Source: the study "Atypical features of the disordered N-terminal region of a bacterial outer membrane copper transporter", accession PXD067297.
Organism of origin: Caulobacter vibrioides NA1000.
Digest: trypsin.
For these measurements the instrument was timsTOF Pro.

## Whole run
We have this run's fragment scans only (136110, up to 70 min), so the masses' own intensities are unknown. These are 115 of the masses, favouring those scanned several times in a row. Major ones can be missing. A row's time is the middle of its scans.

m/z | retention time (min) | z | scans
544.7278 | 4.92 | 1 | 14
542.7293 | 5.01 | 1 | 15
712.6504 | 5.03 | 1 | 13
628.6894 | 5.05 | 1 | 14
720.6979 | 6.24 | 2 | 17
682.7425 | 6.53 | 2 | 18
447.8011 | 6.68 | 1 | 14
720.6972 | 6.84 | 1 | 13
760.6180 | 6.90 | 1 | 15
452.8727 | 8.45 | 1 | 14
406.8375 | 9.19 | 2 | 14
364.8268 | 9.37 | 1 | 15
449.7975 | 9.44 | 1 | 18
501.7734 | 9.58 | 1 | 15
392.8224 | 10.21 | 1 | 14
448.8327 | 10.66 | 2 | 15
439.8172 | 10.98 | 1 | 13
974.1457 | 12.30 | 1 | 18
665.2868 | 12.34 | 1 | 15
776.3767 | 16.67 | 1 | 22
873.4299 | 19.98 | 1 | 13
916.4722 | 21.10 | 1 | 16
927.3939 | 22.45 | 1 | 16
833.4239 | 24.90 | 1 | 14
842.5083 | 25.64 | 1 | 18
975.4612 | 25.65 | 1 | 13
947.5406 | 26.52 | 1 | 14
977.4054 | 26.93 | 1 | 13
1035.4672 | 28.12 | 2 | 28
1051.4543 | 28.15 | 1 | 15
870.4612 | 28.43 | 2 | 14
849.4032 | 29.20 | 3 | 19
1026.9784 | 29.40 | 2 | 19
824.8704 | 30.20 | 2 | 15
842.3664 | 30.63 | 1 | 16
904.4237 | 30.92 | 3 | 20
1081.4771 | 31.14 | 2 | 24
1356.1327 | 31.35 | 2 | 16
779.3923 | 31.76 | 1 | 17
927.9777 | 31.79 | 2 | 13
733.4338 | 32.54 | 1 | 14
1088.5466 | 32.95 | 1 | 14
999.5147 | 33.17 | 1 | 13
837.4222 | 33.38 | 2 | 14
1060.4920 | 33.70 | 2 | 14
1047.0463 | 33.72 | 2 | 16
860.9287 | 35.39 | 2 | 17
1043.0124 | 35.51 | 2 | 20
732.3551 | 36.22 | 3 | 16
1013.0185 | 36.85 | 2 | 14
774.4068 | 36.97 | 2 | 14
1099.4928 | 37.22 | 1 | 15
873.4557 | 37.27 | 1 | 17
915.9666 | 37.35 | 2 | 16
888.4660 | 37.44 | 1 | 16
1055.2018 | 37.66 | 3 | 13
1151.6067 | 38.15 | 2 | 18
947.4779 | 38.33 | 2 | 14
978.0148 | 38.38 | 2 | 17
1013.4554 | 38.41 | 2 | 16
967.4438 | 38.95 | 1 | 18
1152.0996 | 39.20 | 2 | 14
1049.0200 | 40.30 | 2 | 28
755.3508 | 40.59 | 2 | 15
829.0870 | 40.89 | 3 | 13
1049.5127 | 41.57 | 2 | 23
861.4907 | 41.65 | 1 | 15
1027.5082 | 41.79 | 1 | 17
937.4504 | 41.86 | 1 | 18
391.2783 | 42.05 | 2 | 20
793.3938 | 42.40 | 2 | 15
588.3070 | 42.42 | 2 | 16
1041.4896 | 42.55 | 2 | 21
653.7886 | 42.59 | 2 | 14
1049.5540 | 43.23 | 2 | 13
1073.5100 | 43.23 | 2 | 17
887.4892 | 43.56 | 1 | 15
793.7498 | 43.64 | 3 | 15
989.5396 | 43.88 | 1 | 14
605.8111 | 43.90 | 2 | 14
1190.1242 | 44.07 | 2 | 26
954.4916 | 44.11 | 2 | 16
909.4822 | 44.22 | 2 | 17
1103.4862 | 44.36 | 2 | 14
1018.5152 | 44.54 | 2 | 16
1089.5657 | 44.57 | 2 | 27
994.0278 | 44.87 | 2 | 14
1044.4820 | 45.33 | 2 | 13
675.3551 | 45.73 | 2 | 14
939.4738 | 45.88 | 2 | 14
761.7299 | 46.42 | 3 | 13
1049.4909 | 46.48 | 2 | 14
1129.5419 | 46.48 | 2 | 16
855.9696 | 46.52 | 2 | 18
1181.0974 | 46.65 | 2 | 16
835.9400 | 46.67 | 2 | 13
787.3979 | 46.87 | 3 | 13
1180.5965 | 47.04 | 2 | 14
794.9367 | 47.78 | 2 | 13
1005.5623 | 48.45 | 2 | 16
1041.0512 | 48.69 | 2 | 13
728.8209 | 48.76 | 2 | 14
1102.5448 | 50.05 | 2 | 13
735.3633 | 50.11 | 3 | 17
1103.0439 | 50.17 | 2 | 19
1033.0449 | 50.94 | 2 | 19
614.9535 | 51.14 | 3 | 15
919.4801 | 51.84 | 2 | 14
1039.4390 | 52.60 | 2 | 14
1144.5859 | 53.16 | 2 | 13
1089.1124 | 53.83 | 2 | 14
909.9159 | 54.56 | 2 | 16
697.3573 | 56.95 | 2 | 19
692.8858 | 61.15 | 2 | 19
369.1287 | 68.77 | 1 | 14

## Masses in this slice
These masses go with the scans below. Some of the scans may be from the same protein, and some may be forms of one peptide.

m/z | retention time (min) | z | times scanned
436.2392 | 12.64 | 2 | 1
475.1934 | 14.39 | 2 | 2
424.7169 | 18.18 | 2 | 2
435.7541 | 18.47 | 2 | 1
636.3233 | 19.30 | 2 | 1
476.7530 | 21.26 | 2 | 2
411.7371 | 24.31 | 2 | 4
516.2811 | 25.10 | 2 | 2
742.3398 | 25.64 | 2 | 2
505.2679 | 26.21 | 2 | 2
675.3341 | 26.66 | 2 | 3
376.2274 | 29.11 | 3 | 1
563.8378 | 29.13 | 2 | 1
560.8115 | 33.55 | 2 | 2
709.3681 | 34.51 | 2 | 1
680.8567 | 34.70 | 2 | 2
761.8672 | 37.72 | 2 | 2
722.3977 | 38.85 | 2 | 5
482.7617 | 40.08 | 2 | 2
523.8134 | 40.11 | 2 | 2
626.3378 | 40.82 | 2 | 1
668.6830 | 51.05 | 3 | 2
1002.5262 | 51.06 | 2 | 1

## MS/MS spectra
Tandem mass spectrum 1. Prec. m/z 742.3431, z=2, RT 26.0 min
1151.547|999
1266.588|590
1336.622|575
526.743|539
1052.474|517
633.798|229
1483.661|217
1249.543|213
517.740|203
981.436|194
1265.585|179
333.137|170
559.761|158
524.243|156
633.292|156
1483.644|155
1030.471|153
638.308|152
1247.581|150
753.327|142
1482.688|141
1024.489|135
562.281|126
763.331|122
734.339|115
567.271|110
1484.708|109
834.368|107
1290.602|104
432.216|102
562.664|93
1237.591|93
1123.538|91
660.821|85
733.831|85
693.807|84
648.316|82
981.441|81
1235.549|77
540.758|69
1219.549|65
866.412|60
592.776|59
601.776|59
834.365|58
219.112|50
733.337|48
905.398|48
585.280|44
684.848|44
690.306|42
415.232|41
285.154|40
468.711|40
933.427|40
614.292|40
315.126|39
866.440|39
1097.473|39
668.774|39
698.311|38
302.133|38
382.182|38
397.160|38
Peptide call: FAPNHADLDAVNAE
ID confidence: 0.99
Other contenders: none
Interpreted peaks: 219.112 is b(2); 285.154 is int. AVN; 315.126 is y(3)-H2O; 333.137 is y(3); 517.740 is b(10)-H2O^2+; 526.743 is b(10)^2+; 567.271 is b(5); 633.292 is b(12)^2+; 633.798 is b(12)^2+ isotope; 638.308 is b(6); 733.337 is precursor-H2O^2+; 733.831 is precursor-NH3^2+; 753.327 is b(7); 866.412 is b(8); 981.441 is b(9); 1052.474 is b(10); 1151.547 is b(11); 1237.591 is a(12); 1247.581 is b(12)-H2O; 1265.585 is b(12); 1336.622 is b(13)

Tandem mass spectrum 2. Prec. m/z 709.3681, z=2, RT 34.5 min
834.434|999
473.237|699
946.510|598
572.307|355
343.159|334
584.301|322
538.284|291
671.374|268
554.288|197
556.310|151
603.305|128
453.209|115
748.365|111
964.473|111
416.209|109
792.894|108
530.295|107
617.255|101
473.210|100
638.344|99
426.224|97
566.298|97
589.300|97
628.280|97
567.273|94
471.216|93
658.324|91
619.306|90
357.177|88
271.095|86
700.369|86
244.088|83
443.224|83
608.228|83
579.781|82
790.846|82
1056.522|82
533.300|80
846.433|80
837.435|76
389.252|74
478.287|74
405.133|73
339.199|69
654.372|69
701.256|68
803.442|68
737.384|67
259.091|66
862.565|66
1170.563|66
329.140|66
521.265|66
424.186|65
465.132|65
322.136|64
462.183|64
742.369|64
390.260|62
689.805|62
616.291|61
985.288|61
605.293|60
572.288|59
Peptide call: GGLDQIYVVGPDGK
ID confidence: 0.99
Other contenders: none
Interpreted peaks: 343.159 is b(4); 357.177 is int. LDQ; 416.209 is y(4); 443.224 is a(5); 453.209 is b(5)-H2O; 471.216 is b(5); 473.237 is y(5); 538.284 is y(10)^2+; 554.288 is y(6)-H2O; 556.310 is a(6); 566.298 is b(6)-H2O; 567.273 is b(6)-NH3; 572.307 is y(6); 584.301 is b(6); 671.374 is y(7); 700.369 is precursor-H2O^2+; 834.434 is y(8); 846.433 is b(8)

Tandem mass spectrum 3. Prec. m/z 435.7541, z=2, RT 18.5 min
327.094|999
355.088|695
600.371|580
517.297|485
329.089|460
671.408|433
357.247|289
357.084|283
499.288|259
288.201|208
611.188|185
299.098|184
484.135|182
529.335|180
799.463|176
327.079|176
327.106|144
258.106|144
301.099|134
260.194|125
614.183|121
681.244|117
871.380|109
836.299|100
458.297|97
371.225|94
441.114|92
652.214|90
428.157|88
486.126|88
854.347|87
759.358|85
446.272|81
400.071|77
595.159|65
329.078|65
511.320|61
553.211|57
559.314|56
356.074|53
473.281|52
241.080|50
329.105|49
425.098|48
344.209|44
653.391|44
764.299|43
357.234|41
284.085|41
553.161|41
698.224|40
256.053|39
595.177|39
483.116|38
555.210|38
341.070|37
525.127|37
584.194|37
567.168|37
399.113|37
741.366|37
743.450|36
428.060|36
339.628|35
Peptide call: AGAAAATPLK
ID confidence: 0.99
Other contenders: none
Interpreted peaks: 260.194 is y(2); 357.247 is y(3); 458.297 is y(4); 511.320 is y(5)-H2O; 529.335 is y(5); 600.371 is y(6); 653.391 is y(7)-H2O; 671.408 is y(7); 799.463 is y(9)

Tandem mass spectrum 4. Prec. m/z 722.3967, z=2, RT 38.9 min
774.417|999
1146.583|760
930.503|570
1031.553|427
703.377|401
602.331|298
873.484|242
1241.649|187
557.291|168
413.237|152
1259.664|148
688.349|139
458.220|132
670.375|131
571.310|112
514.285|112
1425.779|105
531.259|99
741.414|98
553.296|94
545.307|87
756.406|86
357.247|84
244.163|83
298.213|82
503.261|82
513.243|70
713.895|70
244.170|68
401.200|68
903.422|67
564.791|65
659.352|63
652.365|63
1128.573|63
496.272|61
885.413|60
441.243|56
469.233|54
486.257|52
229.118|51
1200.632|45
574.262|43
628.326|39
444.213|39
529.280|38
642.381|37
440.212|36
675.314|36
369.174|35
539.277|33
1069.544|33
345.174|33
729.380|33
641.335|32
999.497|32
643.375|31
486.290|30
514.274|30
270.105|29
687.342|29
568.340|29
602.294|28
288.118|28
Peptide call: ALIDTGVATGGMIPK
ID confidence: 0.99
Other contenders: none
Interpreted peaks: 229.118 is int. ID; 244.163 is y(2); 298.213 is b(3); 357.247 is y(3); 413.237 is b(4); 486.290 is a(5); 496.272 is b(5)-H2O; 514.285 is b(5); 545.307 is y(5); 553.296 is b(6)-H2O; 564.791 is y(12)-H2O^2+; 571.310 is b(6); 602.331 is y(6); 642.381 is a(7); 652.365 is b(7)-H2O; 670.375 is b(7); 703.377 is y(7); 713.895 is precursor-NH3^2+; 741.414 is b(8); 756.406 is y(8)-H2O; 774.417 is y(8); 873.484 is y(9); 930.503 is y(10); 1031.553 is y(11); 1069.544 is b(12)-H2O; 1128.573 is y(12)-H2O; 1146.583 is y(12); 1200.632 is b(13); 1241.649 is y(13)-H2O; 1259.664 is y(13)

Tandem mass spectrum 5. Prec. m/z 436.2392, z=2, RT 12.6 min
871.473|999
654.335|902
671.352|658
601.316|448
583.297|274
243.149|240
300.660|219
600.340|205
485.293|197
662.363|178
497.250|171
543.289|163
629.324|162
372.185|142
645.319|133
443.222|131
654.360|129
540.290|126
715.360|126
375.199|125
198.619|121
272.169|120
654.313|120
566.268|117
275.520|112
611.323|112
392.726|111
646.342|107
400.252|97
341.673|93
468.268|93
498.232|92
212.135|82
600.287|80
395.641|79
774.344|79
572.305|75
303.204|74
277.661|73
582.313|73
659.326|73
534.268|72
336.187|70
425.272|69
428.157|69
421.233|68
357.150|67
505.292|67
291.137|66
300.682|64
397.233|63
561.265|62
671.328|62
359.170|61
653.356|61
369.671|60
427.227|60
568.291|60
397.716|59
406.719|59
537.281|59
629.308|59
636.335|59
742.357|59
Peptide call: not identified

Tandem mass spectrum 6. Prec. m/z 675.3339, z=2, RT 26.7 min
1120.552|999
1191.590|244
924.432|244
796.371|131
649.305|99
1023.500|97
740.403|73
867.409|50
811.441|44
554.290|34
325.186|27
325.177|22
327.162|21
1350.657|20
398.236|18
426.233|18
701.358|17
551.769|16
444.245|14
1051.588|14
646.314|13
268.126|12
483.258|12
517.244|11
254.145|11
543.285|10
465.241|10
Peptide call: no reliable match

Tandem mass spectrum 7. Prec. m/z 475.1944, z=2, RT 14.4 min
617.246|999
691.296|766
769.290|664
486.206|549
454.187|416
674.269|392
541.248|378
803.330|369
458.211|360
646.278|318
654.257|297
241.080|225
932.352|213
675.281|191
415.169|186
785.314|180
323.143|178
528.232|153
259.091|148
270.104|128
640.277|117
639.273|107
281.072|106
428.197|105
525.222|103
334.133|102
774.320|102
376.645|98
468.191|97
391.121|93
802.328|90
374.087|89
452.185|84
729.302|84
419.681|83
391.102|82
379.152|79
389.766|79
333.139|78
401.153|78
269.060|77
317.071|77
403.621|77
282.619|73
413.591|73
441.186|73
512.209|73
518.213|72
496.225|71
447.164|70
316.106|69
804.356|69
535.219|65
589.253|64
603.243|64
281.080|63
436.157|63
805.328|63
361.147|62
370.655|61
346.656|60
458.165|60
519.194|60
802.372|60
Peptide call: YGGHAMGQE
ID confidence: 0.98
Other contenders: none
Interpreted peaks: 259.091 is y(2)-NH3; 323.143 is int. GGHA; 333.139 is y(3); 415.169 is b(4); 458.211 is a(5); 468.191 is b(5)-H2O; 486.206 is b(5); 535.219 is y(5); 589.253 is a(6); 617.246 is b(6); 646.278 is a(7); 654.257 is y(6)-H2O; 674.269 is b(7); 729.302 is y(7); 769.290 is y(8)-NH3; 802.328 is b(8)

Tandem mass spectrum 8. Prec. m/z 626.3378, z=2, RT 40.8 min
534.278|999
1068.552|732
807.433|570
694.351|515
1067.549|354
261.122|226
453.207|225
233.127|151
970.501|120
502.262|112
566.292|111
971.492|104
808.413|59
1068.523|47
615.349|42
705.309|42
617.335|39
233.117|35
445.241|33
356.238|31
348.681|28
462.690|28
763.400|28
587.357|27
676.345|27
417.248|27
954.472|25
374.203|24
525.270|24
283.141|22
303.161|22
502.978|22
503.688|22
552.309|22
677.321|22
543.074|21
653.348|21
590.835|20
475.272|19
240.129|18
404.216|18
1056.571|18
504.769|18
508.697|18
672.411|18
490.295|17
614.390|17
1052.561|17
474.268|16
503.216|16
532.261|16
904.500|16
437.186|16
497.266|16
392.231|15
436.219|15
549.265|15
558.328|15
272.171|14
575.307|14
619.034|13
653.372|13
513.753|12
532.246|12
Peptide call: ALPYIQIYDR
ID confidence: 0.99
Other contenders: none
Interpreted peaks: 233.127 is int. PY-CO; 261.122 is int. PY; 404.216 is y(6)^2+; 417.248 is a(4); 445.241 is b(4); 453.207 is y(3); 502.262 is int. PYIQ; 525.270 is y(8)-H2O^2+; 534.278 is y(8)^2+; 549.265 is y(4)-NH3; 558.328 is b(5); 566.292 is y(4); 615.349 is int. PYIQI; 617.335 is precursor-H2O^2+; 676.345 is y(5)-H2O; 677.321 is y(5)-NH3; 694.351 is y(5); 807.433 is y(6); 970.501 is y(7); 1067.549 is y(8)

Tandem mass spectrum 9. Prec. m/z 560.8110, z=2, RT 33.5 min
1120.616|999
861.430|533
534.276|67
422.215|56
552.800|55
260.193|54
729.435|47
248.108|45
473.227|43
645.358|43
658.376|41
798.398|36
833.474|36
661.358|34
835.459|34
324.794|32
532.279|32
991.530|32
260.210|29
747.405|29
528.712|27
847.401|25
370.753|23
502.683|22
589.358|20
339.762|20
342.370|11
Peptide call: RMLMLTDIK
ID confidence: 0.95
Other contenders: none
Interpreted peaks: 260.193 is y(2); 422.215 is b(7)-H2O^2+; 532.279 is b(4); 589.358 is y(5); 645.358 is b(5); 833.474 is y(7); 861.430 is b(7); 1120.616 is precursor

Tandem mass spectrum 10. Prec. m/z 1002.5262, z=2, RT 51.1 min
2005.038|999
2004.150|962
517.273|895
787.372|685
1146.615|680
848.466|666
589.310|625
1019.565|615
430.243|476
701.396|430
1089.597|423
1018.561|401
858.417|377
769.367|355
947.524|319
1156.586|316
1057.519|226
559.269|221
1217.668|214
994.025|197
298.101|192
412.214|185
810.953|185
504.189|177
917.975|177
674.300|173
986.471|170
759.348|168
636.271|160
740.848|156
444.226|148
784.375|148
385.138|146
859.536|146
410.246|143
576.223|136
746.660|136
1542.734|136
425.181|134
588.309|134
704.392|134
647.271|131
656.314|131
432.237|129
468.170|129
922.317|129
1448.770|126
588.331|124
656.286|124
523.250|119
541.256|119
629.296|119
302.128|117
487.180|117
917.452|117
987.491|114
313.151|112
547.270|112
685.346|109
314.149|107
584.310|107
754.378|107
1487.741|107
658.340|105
Peptide call: VASTAEDIAGAAVFLASPASR
ID confidence: 0.99
Other contenders: none
Interpreted peaks: 412.214 is b(5)-H2O; 430.243 is y(4); 517.273 is y(5); 541.256 is b(6)-H2O; 559.269 is b(6); 588.309 is y(6); 656.286 is b(7)-H2O; 674.300 is b(7); 701.396 is y(7); 769.367 is b(8)-H2O; 787.372 is b(8); 848.466 is y(8); 858.417 is b(9); 947.524 is y(9); 986.471 is b(11); 994.025 is precursor-NH3^2+; 1018.561 is y(10); 1057.519 is b(12); 1089.597 is y(11); 1146.615 is y(12); 1156.586 is b(13); 1217.668 is y(13)

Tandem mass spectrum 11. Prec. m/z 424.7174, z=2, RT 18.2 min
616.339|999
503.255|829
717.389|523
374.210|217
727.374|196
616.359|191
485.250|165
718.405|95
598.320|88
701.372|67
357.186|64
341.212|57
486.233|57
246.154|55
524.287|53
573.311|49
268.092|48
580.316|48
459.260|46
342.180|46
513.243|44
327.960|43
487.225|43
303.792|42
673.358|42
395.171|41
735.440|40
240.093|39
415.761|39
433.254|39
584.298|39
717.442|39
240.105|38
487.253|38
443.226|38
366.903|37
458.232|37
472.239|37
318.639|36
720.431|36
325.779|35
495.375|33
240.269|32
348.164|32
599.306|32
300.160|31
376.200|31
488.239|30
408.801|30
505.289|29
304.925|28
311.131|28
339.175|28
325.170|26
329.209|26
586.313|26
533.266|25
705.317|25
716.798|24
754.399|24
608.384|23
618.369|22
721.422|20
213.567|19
Peptide call: MTIEQAR
ID confidence: 0.99
Other contenders: none
Interpreted peaks: 246.154 is y(2); 300.160 is y(5)-NH3^2+; 357.186 is y(3)-NH3; 374.210 is y(3); 472.239 is int. TIEQ; 485.250 is y(4)-H2O; 486.233 is y(4)-NH3; 503.255 is y(4); 598.320 is y(5)-H2O; 599.306 is y(5)-NH3; 616.339 is y(5); 717.389 is y(6)

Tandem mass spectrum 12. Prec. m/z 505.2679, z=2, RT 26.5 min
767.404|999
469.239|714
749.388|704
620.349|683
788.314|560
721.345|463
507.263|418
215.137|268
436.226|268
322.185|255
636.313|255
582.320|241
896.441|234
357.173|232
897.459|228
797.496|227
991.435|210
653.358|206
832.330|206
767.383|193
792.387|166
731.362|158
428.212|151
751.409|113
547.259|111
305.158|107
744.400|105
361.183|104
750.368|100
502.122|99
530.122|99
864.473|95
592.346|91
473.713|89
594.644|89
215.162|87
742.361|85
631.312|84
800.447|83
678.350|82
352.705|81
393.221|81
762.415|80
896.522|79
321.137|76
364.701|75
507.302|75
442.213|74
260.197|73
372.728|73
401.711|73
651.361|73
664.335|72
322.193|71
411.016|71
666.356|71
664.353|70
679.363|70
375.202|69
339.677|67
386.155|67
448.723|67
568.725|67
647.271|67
Peptide call: LENAIHAIE
ID confidence: 0.99
Other contenders: none
Interpreted peaks: 215.137 is a(2); 322.185 is int. AIH; 339.677 is b(6)^2+; 357.173 is b(3); 375.202 is b(7)^2+; 393.221 is int. AIHA; 428.212 is b(4); 436.226 is int. NAIH; 448.723 is y(8)^2+; 469.239 is y(4); 582.320 is y(5); 653.358 is y(6); 678.350 is b(6); 749.388 is b(7); 750.368 is y(7)-NH3; 767.404 is y(7); 896.441 is y(8)

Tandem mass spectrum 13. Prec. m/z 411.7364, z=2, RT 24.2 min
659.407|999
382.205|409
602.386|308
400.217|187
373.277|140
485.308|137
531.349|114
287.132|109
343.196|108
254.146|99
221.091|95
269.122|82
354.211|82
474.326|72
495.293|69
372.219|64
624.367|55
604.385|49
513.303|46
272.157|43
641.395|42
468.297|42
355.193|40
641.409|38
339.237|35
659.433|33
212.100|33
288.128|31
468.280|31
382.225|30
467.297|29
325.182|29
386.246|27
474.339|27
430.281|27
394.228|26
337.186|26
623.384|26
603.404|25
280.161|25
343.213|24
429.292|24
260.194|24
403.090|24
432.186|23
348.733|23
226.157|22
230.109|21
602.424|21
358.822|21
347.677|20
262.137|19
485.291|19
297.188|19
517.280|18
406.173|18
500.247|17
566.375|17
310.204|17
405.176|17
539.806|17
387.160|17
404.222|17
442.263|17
Peptide call: YGAGTLIK
ID confidence: 0.99
Other contenders: none
Interpreted peaks: 221.091 is b(2); 260.194 is y(2); 272.157 is int. GTL; 287.132 is int. GAGT; 343.196 is int. AGTL; 373.277 is y(3); 432.186 is b(5)-H2O; 474.326 is y(4); 531.349 is y(5); 602.386 is y(6); 641.395 is y(7)-H2O; 659.407 is y(7)

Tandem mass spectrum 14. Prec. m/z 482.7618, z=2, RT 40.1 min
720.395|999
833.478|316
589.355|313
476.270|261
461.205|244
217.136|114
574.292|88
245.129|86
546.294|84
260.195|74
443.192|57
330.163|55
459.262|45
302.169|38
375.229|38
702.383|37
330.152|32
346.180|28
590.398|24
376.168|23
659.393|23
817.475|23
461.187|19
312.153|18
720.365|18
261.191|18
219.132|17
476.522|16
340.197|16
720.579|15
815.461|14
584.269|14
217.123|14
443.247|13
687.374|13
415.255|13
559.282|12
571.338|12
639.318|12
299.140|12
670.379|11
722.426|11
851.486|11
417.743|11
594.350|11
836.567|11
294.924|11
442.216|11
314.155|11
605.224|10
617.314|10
Relative to scan 9, the neutral mass is about 156.10 Da lighter. Shared peaks include scan 9's y(2), y(5) and y(7).
Peptide call: MLMLTDIK
ID confidence: 0.99
Other contenders: none
Interpreted peaks: 217.136 is a(2); 245.129 is b(2); 260.195 is y(2); 312.153 is int. LTD-H2O; 330.163 is int. LTD; 346.180 is int. MLT; 375.229 is y(3); 376.168 is b(3); 443.247 is int. LTDI; 459.262 is int. LMLT; 461.205 is int. MLTD; 476.270 is y(4); 571.338 is y(5)-H2O; 589.355 is y(5); 702.383 is y(6)-H2O; 720.395 is y(6); 815.461 is y(7)-H2O; 833.478 is y(7)

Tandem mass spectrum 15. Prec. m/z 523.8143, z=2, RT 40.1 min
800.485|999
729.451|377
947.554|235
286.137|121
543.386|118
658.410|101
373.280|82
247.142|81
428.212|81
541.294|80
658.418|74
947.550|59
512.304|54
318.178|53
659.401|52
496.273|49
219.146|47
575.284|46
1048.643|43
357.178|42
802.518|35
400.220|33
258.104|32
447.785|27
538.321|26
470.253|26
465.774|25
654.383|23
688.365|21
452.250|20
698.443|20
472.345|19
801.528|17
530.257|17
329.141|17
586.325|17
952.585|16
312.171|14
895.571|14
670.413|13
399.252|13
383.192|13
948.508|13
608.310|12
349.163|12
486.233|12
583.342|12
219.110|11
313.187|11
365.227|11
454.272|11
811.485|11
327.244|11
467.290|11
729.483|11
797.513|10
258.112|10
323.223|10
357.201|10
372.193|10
Peptide call: VFAADAVLLK
ID confidence: 0.99
Other contenders: none
Interpreted peaks: 219.110 is int. FA; 219.146 is a(2); 247.142 is b(2); 286.137 is int. DAV; 318.178 is b(3); 357.178 is int. ADAV; 365.227 is y(7)^2+; 373.280 is y(3); 465.774 is y(9)-NH3^2+; 472.345 is y(4); 486.233 is b(5)-H2O; 543.386 is y(5); 575.284 is b(6); 658.410 is y(6); 729.451 is y(7); 800.485 is y(8); 947.554 is y(9)

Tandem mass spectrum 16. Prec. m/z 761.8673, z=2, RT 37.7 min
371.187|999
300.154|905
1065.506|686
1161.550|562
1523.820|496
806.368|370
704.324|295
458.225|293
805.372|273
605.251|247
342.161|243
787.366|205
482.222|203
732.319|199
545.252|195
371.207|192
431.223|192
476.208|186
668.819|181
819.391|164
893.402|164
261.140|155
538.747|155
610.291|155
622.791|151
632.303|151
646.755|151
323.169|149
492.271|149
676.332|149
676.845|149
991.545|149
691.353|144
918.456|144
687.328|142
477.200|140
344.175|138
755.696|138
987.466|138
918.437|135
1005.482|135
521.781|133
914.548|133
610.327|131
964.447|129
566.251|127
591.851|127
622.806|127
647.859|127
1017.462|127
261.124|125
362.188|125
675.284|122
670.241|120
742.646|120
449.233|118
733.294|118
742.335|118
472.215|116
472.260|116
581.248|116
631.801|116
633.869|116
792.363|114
Peptide call: DLAASPYTDQVTLE
ID confidence: 0.80
Other contenders: none of these (0.20)
Interpreted peaks: 261.140 is y(2); 300.154 is b(3); 362.188 is y(3); 371.187 is b(4); 458.225 is b(5); 605.251 is int. PYTDQ; 687.328 is y(6)-NH3; 704.324 is int. PYTDQV; 819.391 is b(8); 1065.506 is y(9); 1161.550 is b(11)

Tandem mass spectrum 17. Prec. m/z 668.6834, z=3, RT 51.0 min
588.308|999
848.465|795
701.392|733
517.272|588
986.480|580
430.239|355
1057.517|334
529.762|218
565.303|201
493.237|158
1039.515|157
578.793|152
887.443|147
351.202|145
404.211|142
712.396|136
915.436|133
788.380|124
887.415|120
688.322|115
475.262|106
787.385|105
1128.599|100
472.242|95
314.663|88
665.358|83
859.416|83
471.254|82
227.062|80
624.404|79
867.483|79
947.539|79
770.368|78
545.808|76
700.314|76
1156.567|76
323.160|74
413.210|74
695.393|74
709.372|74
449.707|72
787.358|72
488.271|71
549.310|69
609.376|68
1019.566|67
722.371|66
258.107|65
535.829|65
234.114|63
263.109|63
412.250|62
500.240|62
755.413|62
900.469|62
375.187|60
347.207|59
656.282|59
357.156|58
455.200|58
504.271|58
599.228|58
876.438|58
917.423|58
Same neutral mass as scan 10, in a different charge state and at about the same time. The peaks in common include that scan's b(12), b(13), y(4), y(5), y(6), y(7), y(8) and y(9).
Peptide call: VASTAEDIAGAAVFLASPASR
ID confidence: 0.90
Other contenders: none
Interpreted peaks: 351.202 is y(7)^2+; 413.210 is y(4)-NH3; 430.239 is y(4); 500.240 is y(5)-NH3; 517.272 is y(5); 565.303 is y(12)-NH3^2+; 588.308 is y(6); 656.282 is b(7)-H2O; 701.392 is y(7); 787.385 is b(8); 848.465 is y(8); 887.443 is a(10); 915.436 is b(10); 947.539 is y(9); 986.480 is b(11); 1039.515 is b(12)-H2O; 1057.517 is b(12); 1128.599 is y(12)-H2O; 1156.567 is b(13)

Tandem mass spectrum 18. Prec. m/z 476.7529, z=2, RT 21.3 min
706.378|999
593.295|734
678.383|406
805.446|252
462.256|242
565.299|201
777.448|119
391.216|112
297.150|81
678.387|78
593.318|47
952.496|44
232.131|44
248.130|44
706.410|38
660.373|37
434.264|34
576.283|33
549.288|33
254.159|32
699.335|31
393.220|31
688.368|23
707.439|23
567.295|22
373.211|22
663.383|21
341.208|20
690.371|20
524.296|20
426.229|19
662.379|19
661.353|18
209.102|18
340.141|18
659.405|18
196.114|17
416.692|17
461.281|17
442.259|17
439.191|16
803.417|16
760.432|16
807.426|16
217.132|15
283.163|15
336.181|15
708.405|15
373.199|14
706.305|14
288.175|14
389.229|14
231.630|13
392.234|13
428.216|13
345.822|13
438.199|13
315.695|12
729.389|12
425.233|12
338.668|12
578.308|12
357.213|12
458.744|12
Peptide call: RPHAMLVE
ID confidence: 0.95
Other contenders: none
Interpreted peaks: 209.102 is int. HA; 231.630 is b(4)^2+; 254.159 is b(2); 297.150 is b(5)^2+; 340.141 is int. HAM; 373.211 is b(3)-H2O; 391.216 is b(3); 462.256 is b(4); 565.299 is a(5); 593.295 is b(5); 678.383 is a(6); 688.368 is b(6)-H2O; 706.378 is b(6); 777.448 is a(7); 805.446 is b(7); 952.496 is precursor

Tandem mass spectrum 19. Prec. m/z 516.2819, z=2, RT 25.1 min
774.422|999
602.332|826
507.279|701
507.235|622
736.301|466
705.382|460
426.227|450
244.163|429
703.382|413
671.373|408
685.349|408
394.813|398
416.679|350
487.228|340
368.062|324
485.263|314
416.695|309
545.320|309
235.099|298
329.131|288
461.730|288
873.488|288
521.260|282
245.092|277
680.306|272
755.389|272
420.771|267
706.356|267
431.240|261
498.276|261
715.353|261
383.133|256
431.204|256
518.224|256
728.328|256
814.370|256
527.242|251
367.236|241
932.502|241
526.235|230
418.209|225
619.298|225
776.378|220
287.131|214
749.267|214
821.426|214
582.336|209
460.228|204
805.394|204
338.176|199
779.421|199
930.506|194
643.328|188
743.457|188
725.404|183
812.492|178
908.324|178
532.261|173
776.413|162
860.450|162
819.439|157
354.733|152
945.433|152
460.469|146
Relative to scan 4, this peptide measures about 412.23 Da lighter. Recurring here: scan 4's y(2), y(5), y(6), y(7), y(8), y(9) and y(10).
Peptide call: TGVATGGMIPK
ID confidence: 0.99
Other contenders: none
Interpreted peaks: 244.163 is y(2); 507.279 is precursor-H2O^2+; 545.320 is y(5); 602.332 is y(6); 703.382 is y(7); 774.422 is y(8); 873.488 is y(9); 930.506 is y(10)

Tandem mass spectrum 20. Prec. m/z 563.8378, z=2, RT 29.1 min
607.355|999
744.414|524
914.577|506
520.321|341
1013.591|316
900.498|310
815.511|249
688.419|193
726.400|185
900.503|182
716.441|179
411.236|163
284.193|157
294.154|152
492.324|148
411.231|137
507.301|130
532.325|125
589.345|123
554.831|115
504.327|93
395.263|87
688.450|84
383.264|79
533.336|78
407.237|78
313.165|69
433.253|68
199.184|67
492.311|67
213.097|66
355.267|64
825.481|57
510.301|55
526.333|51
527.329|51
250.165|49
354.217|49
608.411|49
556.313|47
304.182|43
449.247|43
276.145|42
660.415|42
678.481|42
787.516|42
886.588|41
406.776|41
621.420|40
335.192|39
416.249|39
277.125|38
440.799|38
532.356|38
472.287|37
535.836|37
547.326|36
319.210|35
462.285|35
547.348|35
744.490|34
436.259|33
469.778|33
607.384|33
Peptide call: LLGVHPVVVHG
ID confidence: 0.99
Other contenders: none
Interpreted peaks: 199.184 is a(2); 213.097 is y(2); 284.193 is b(3); 294.154 is y(3)-H2O; 304.182 is y(6)^2+; 355.267 is a(4); 383.264 is b(4); 395.263 is int. PVVV; 407.237 is int. LGVH; 411.236 is y(4); 433.253 is int. VHPV; 492.324 is a(5); 507.301 is y(10)^2+; 510.301 is y(5); 520.321 is b(5); 532.325 is int. PVVVH; 554.831 is precursor-H2O^2+; 607.355 is y(6); 688.450 is a(7); 716.441 is b(7); 744.414 is y(7); 787.516 is a(8); 815.511 is b(8); 886.588 is a(9); 900.503 is y(9); 914.577 is b(9); 1013.591 is y(10)

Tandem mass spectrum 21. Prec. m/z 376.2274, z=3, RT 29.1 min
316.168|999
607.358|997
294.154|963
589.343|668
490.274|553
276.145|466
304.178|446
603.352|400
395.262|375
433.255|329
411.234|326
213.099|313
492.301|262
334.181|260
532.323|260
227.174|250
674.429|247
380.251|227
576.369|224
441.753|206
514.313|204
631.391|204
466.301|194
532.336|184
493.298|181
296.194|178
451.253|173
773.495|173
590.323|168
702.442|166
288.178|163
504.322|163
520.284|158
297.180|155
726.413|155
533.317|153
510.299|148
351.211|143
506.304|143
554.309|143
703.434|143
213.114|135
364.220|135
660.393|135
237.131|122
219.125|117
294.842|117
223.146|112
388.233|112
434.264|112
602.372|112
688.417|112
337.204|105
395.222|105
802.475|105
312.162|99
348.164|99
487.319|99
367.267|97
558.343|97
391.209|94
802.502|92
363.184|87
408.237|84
The same neutral mass as scan 20, at another charge and at about the same time. Shared peaks include that scan's y(2), y(4), y(5), y(6) and y(6)^2+.
Peptide call: LLGVHPVVVHG
ID confidence: 0.99
Other contenders: none
Interpreted peaks: 213.099 is y(2); 227.174 is b(2); 294.154 is y(3)-H2O; 304.178 is y(6)^2+; 312.162 is y(3); 411.234 is y(4); 510.299 is y(5); 607.358 is y(6)

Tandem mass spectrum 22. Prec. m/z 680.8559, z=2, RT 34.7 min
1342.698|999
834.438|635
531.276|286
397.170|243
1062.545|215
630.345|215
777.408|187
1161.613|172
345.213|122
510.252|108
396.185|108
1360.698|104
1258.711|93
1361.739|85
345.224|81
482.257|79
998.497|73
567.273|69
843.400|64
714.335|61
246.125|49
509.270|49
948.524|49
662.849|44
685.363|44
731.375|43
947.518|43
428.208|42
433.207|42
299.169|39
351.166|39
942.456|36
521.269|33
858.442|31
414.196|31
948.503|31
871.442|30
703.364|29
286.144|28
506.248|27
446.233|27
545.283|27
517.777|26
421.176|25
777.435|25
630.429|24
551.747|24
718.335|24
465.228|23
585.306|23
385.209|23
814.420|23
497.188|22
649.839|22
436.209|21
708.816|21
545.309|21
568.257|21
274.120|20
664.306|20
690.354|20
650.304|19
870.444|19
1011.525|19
Peptide call: QAVDLGFVGEPTK
ID confidence: 0.99
Other contenders: none
Interpreted peaks: 299.169 is b(3); 345.213 is y(3); 385.209 is int. VDLG; 396.185 is b(4)-H2O; 397.170 is b(4)-NH3; 414.196 is b(4); 433.207 is int. DLGF; 509.270 is b(5)-H2O; 510.252 is b(5)-NH3; 531.276 is y(5); 567.273 is b(6)-NH3; 630.345 is y(6); 731.375 is b(7); 777.408 is y(7); 834.438 is y(8); 947.518 is y(9); 948.524 is y(9) isotope; 998.497 is b(10)-H2O; 1062.545 is y(10); 1161.613 is y(11)

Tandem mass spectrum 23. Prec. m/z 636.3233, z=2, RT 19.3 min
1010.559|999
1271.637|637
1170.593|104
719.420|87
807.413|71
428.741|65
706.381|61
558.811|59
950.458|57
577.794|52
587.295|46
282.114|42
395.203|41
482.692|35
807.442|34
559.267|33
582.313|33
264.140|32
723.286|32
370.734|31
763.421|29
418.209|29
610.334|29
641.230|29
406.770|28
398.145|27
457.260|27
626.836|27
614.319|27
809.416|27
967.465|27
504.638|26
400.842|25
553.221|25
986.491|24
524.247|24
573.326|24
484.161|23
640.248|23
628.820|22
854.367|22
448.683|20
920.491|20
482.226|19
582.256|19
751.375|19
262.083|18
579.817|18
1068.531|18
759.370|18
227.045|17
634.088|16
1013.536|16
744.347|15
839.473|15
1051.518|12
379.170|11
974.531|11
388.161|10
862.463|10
Peptide call: TC(cam)PGHSTLLTGK
ID confidence: 0.99
Other contenders: none
Interpreted peaks: 262.083 is b(2); 379.170 is int. PGHS; 398.145 is b(4)-H2O; 428.741 is y(8)^2+; 457.260 is y(9)^2+; 553.221 is b(5); 640.248 is b(6); 719.420 is y(7); 723.286 is b(7)-H2O; 839.473 is y(8)-NH3; 854.367 is b(8); 967.465 is b(9); 1010.559 is y(10); 1068.531 is b(10); 1170.593 is y(11); 1271.637 is precursor

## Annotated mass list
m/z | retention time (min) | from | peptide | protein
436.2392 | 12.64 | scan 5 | not assigned | -
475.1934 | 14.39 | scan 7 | YGGHAMGQE | argB
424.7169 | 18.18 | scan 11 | MTIEQAR | argB
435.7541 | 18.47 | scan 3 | AGAAAATPLK | D-xylose 1-dehydrogenase (A0A0H3C9W0)
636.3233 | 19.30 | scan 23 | TC(cam)PGHSTLLTGK | Alkaline phosphatase (A0A0H3CCE1)
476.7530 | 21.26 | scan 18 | RPHAMLVE | argB
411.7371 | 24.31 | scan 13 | YGAGTLIK | argB
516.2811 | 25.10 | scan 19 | TGVATGGMIPK | argB
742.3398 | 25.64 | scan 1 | FAPNHADLDAVNAE | D-xylose 1-dehydrogenase (A0A0H3C9W0)
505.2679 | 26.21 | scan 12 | LENAIHAIE | argB
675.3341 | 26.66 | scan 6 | not assigned | -
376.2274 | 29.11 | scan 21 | LLGVHPVVVHG | argB
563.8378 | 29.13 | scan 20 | LLGVHPVVVHG | argB
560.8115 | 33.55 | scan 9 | RMLMLTDIK | argB
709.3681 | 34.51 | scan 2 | GGLDQIYVVGPDGK | Alkaline phosphatase (A0A0H3CCE1)
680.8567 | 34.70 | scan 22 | QAVDLGFVGEPTK | argB
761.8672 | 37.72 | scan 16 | DLAASPYTDQVTLE (uncertain) | Alkaline phosphatase (A0A0H3CCE1), if the peptide is right
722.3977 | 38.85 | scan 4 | ALIDTGVATGGMIPK | argB
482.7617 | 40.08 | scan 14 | MLMLTDIK | argB
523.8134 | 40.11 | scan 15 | VFAADAVLLK | argB
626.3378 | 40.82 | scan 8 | ALPYIQIYDR | argB
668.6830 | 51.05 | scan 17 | VASTAEDIAGAAVFLASPASR | D-xylose 1-dehydrogenase (A0A0H3C9W0)
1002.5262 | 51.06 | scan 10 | VASTAEDIAGAAVFLASPASR | D-xylose 1-dehydrogenase (A0A0H3C9W0)

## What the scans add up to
- Scans 1, 3, 10 and 17: 3 peptides of D-xylose 1-dehydrogenase (CCNA_02738, A0A0H3C9W0). These scans cover residues 105-118 and 220-250 of its 273 residues.
- Scans 2 and 23: 2 peptides of Alkaline phosphatase (CCNA_02545, A0A0H3CCE1). These scans cover residues 71-82 and 395-408 of its 557 residues. Scan 16 may belong here too.
- Scans 4, 7, 8, 9, 11, 12, 13, 14, 15, 18, 19, 20, 21 and 22: 13 peptides of Acetylglutamate kinase (argB, B8GYF5). These scans cover residues 19-28, 35-43, 48-68, 157-169, 220-228, 241-271, 284-291 and 296-303 of its 304 residues.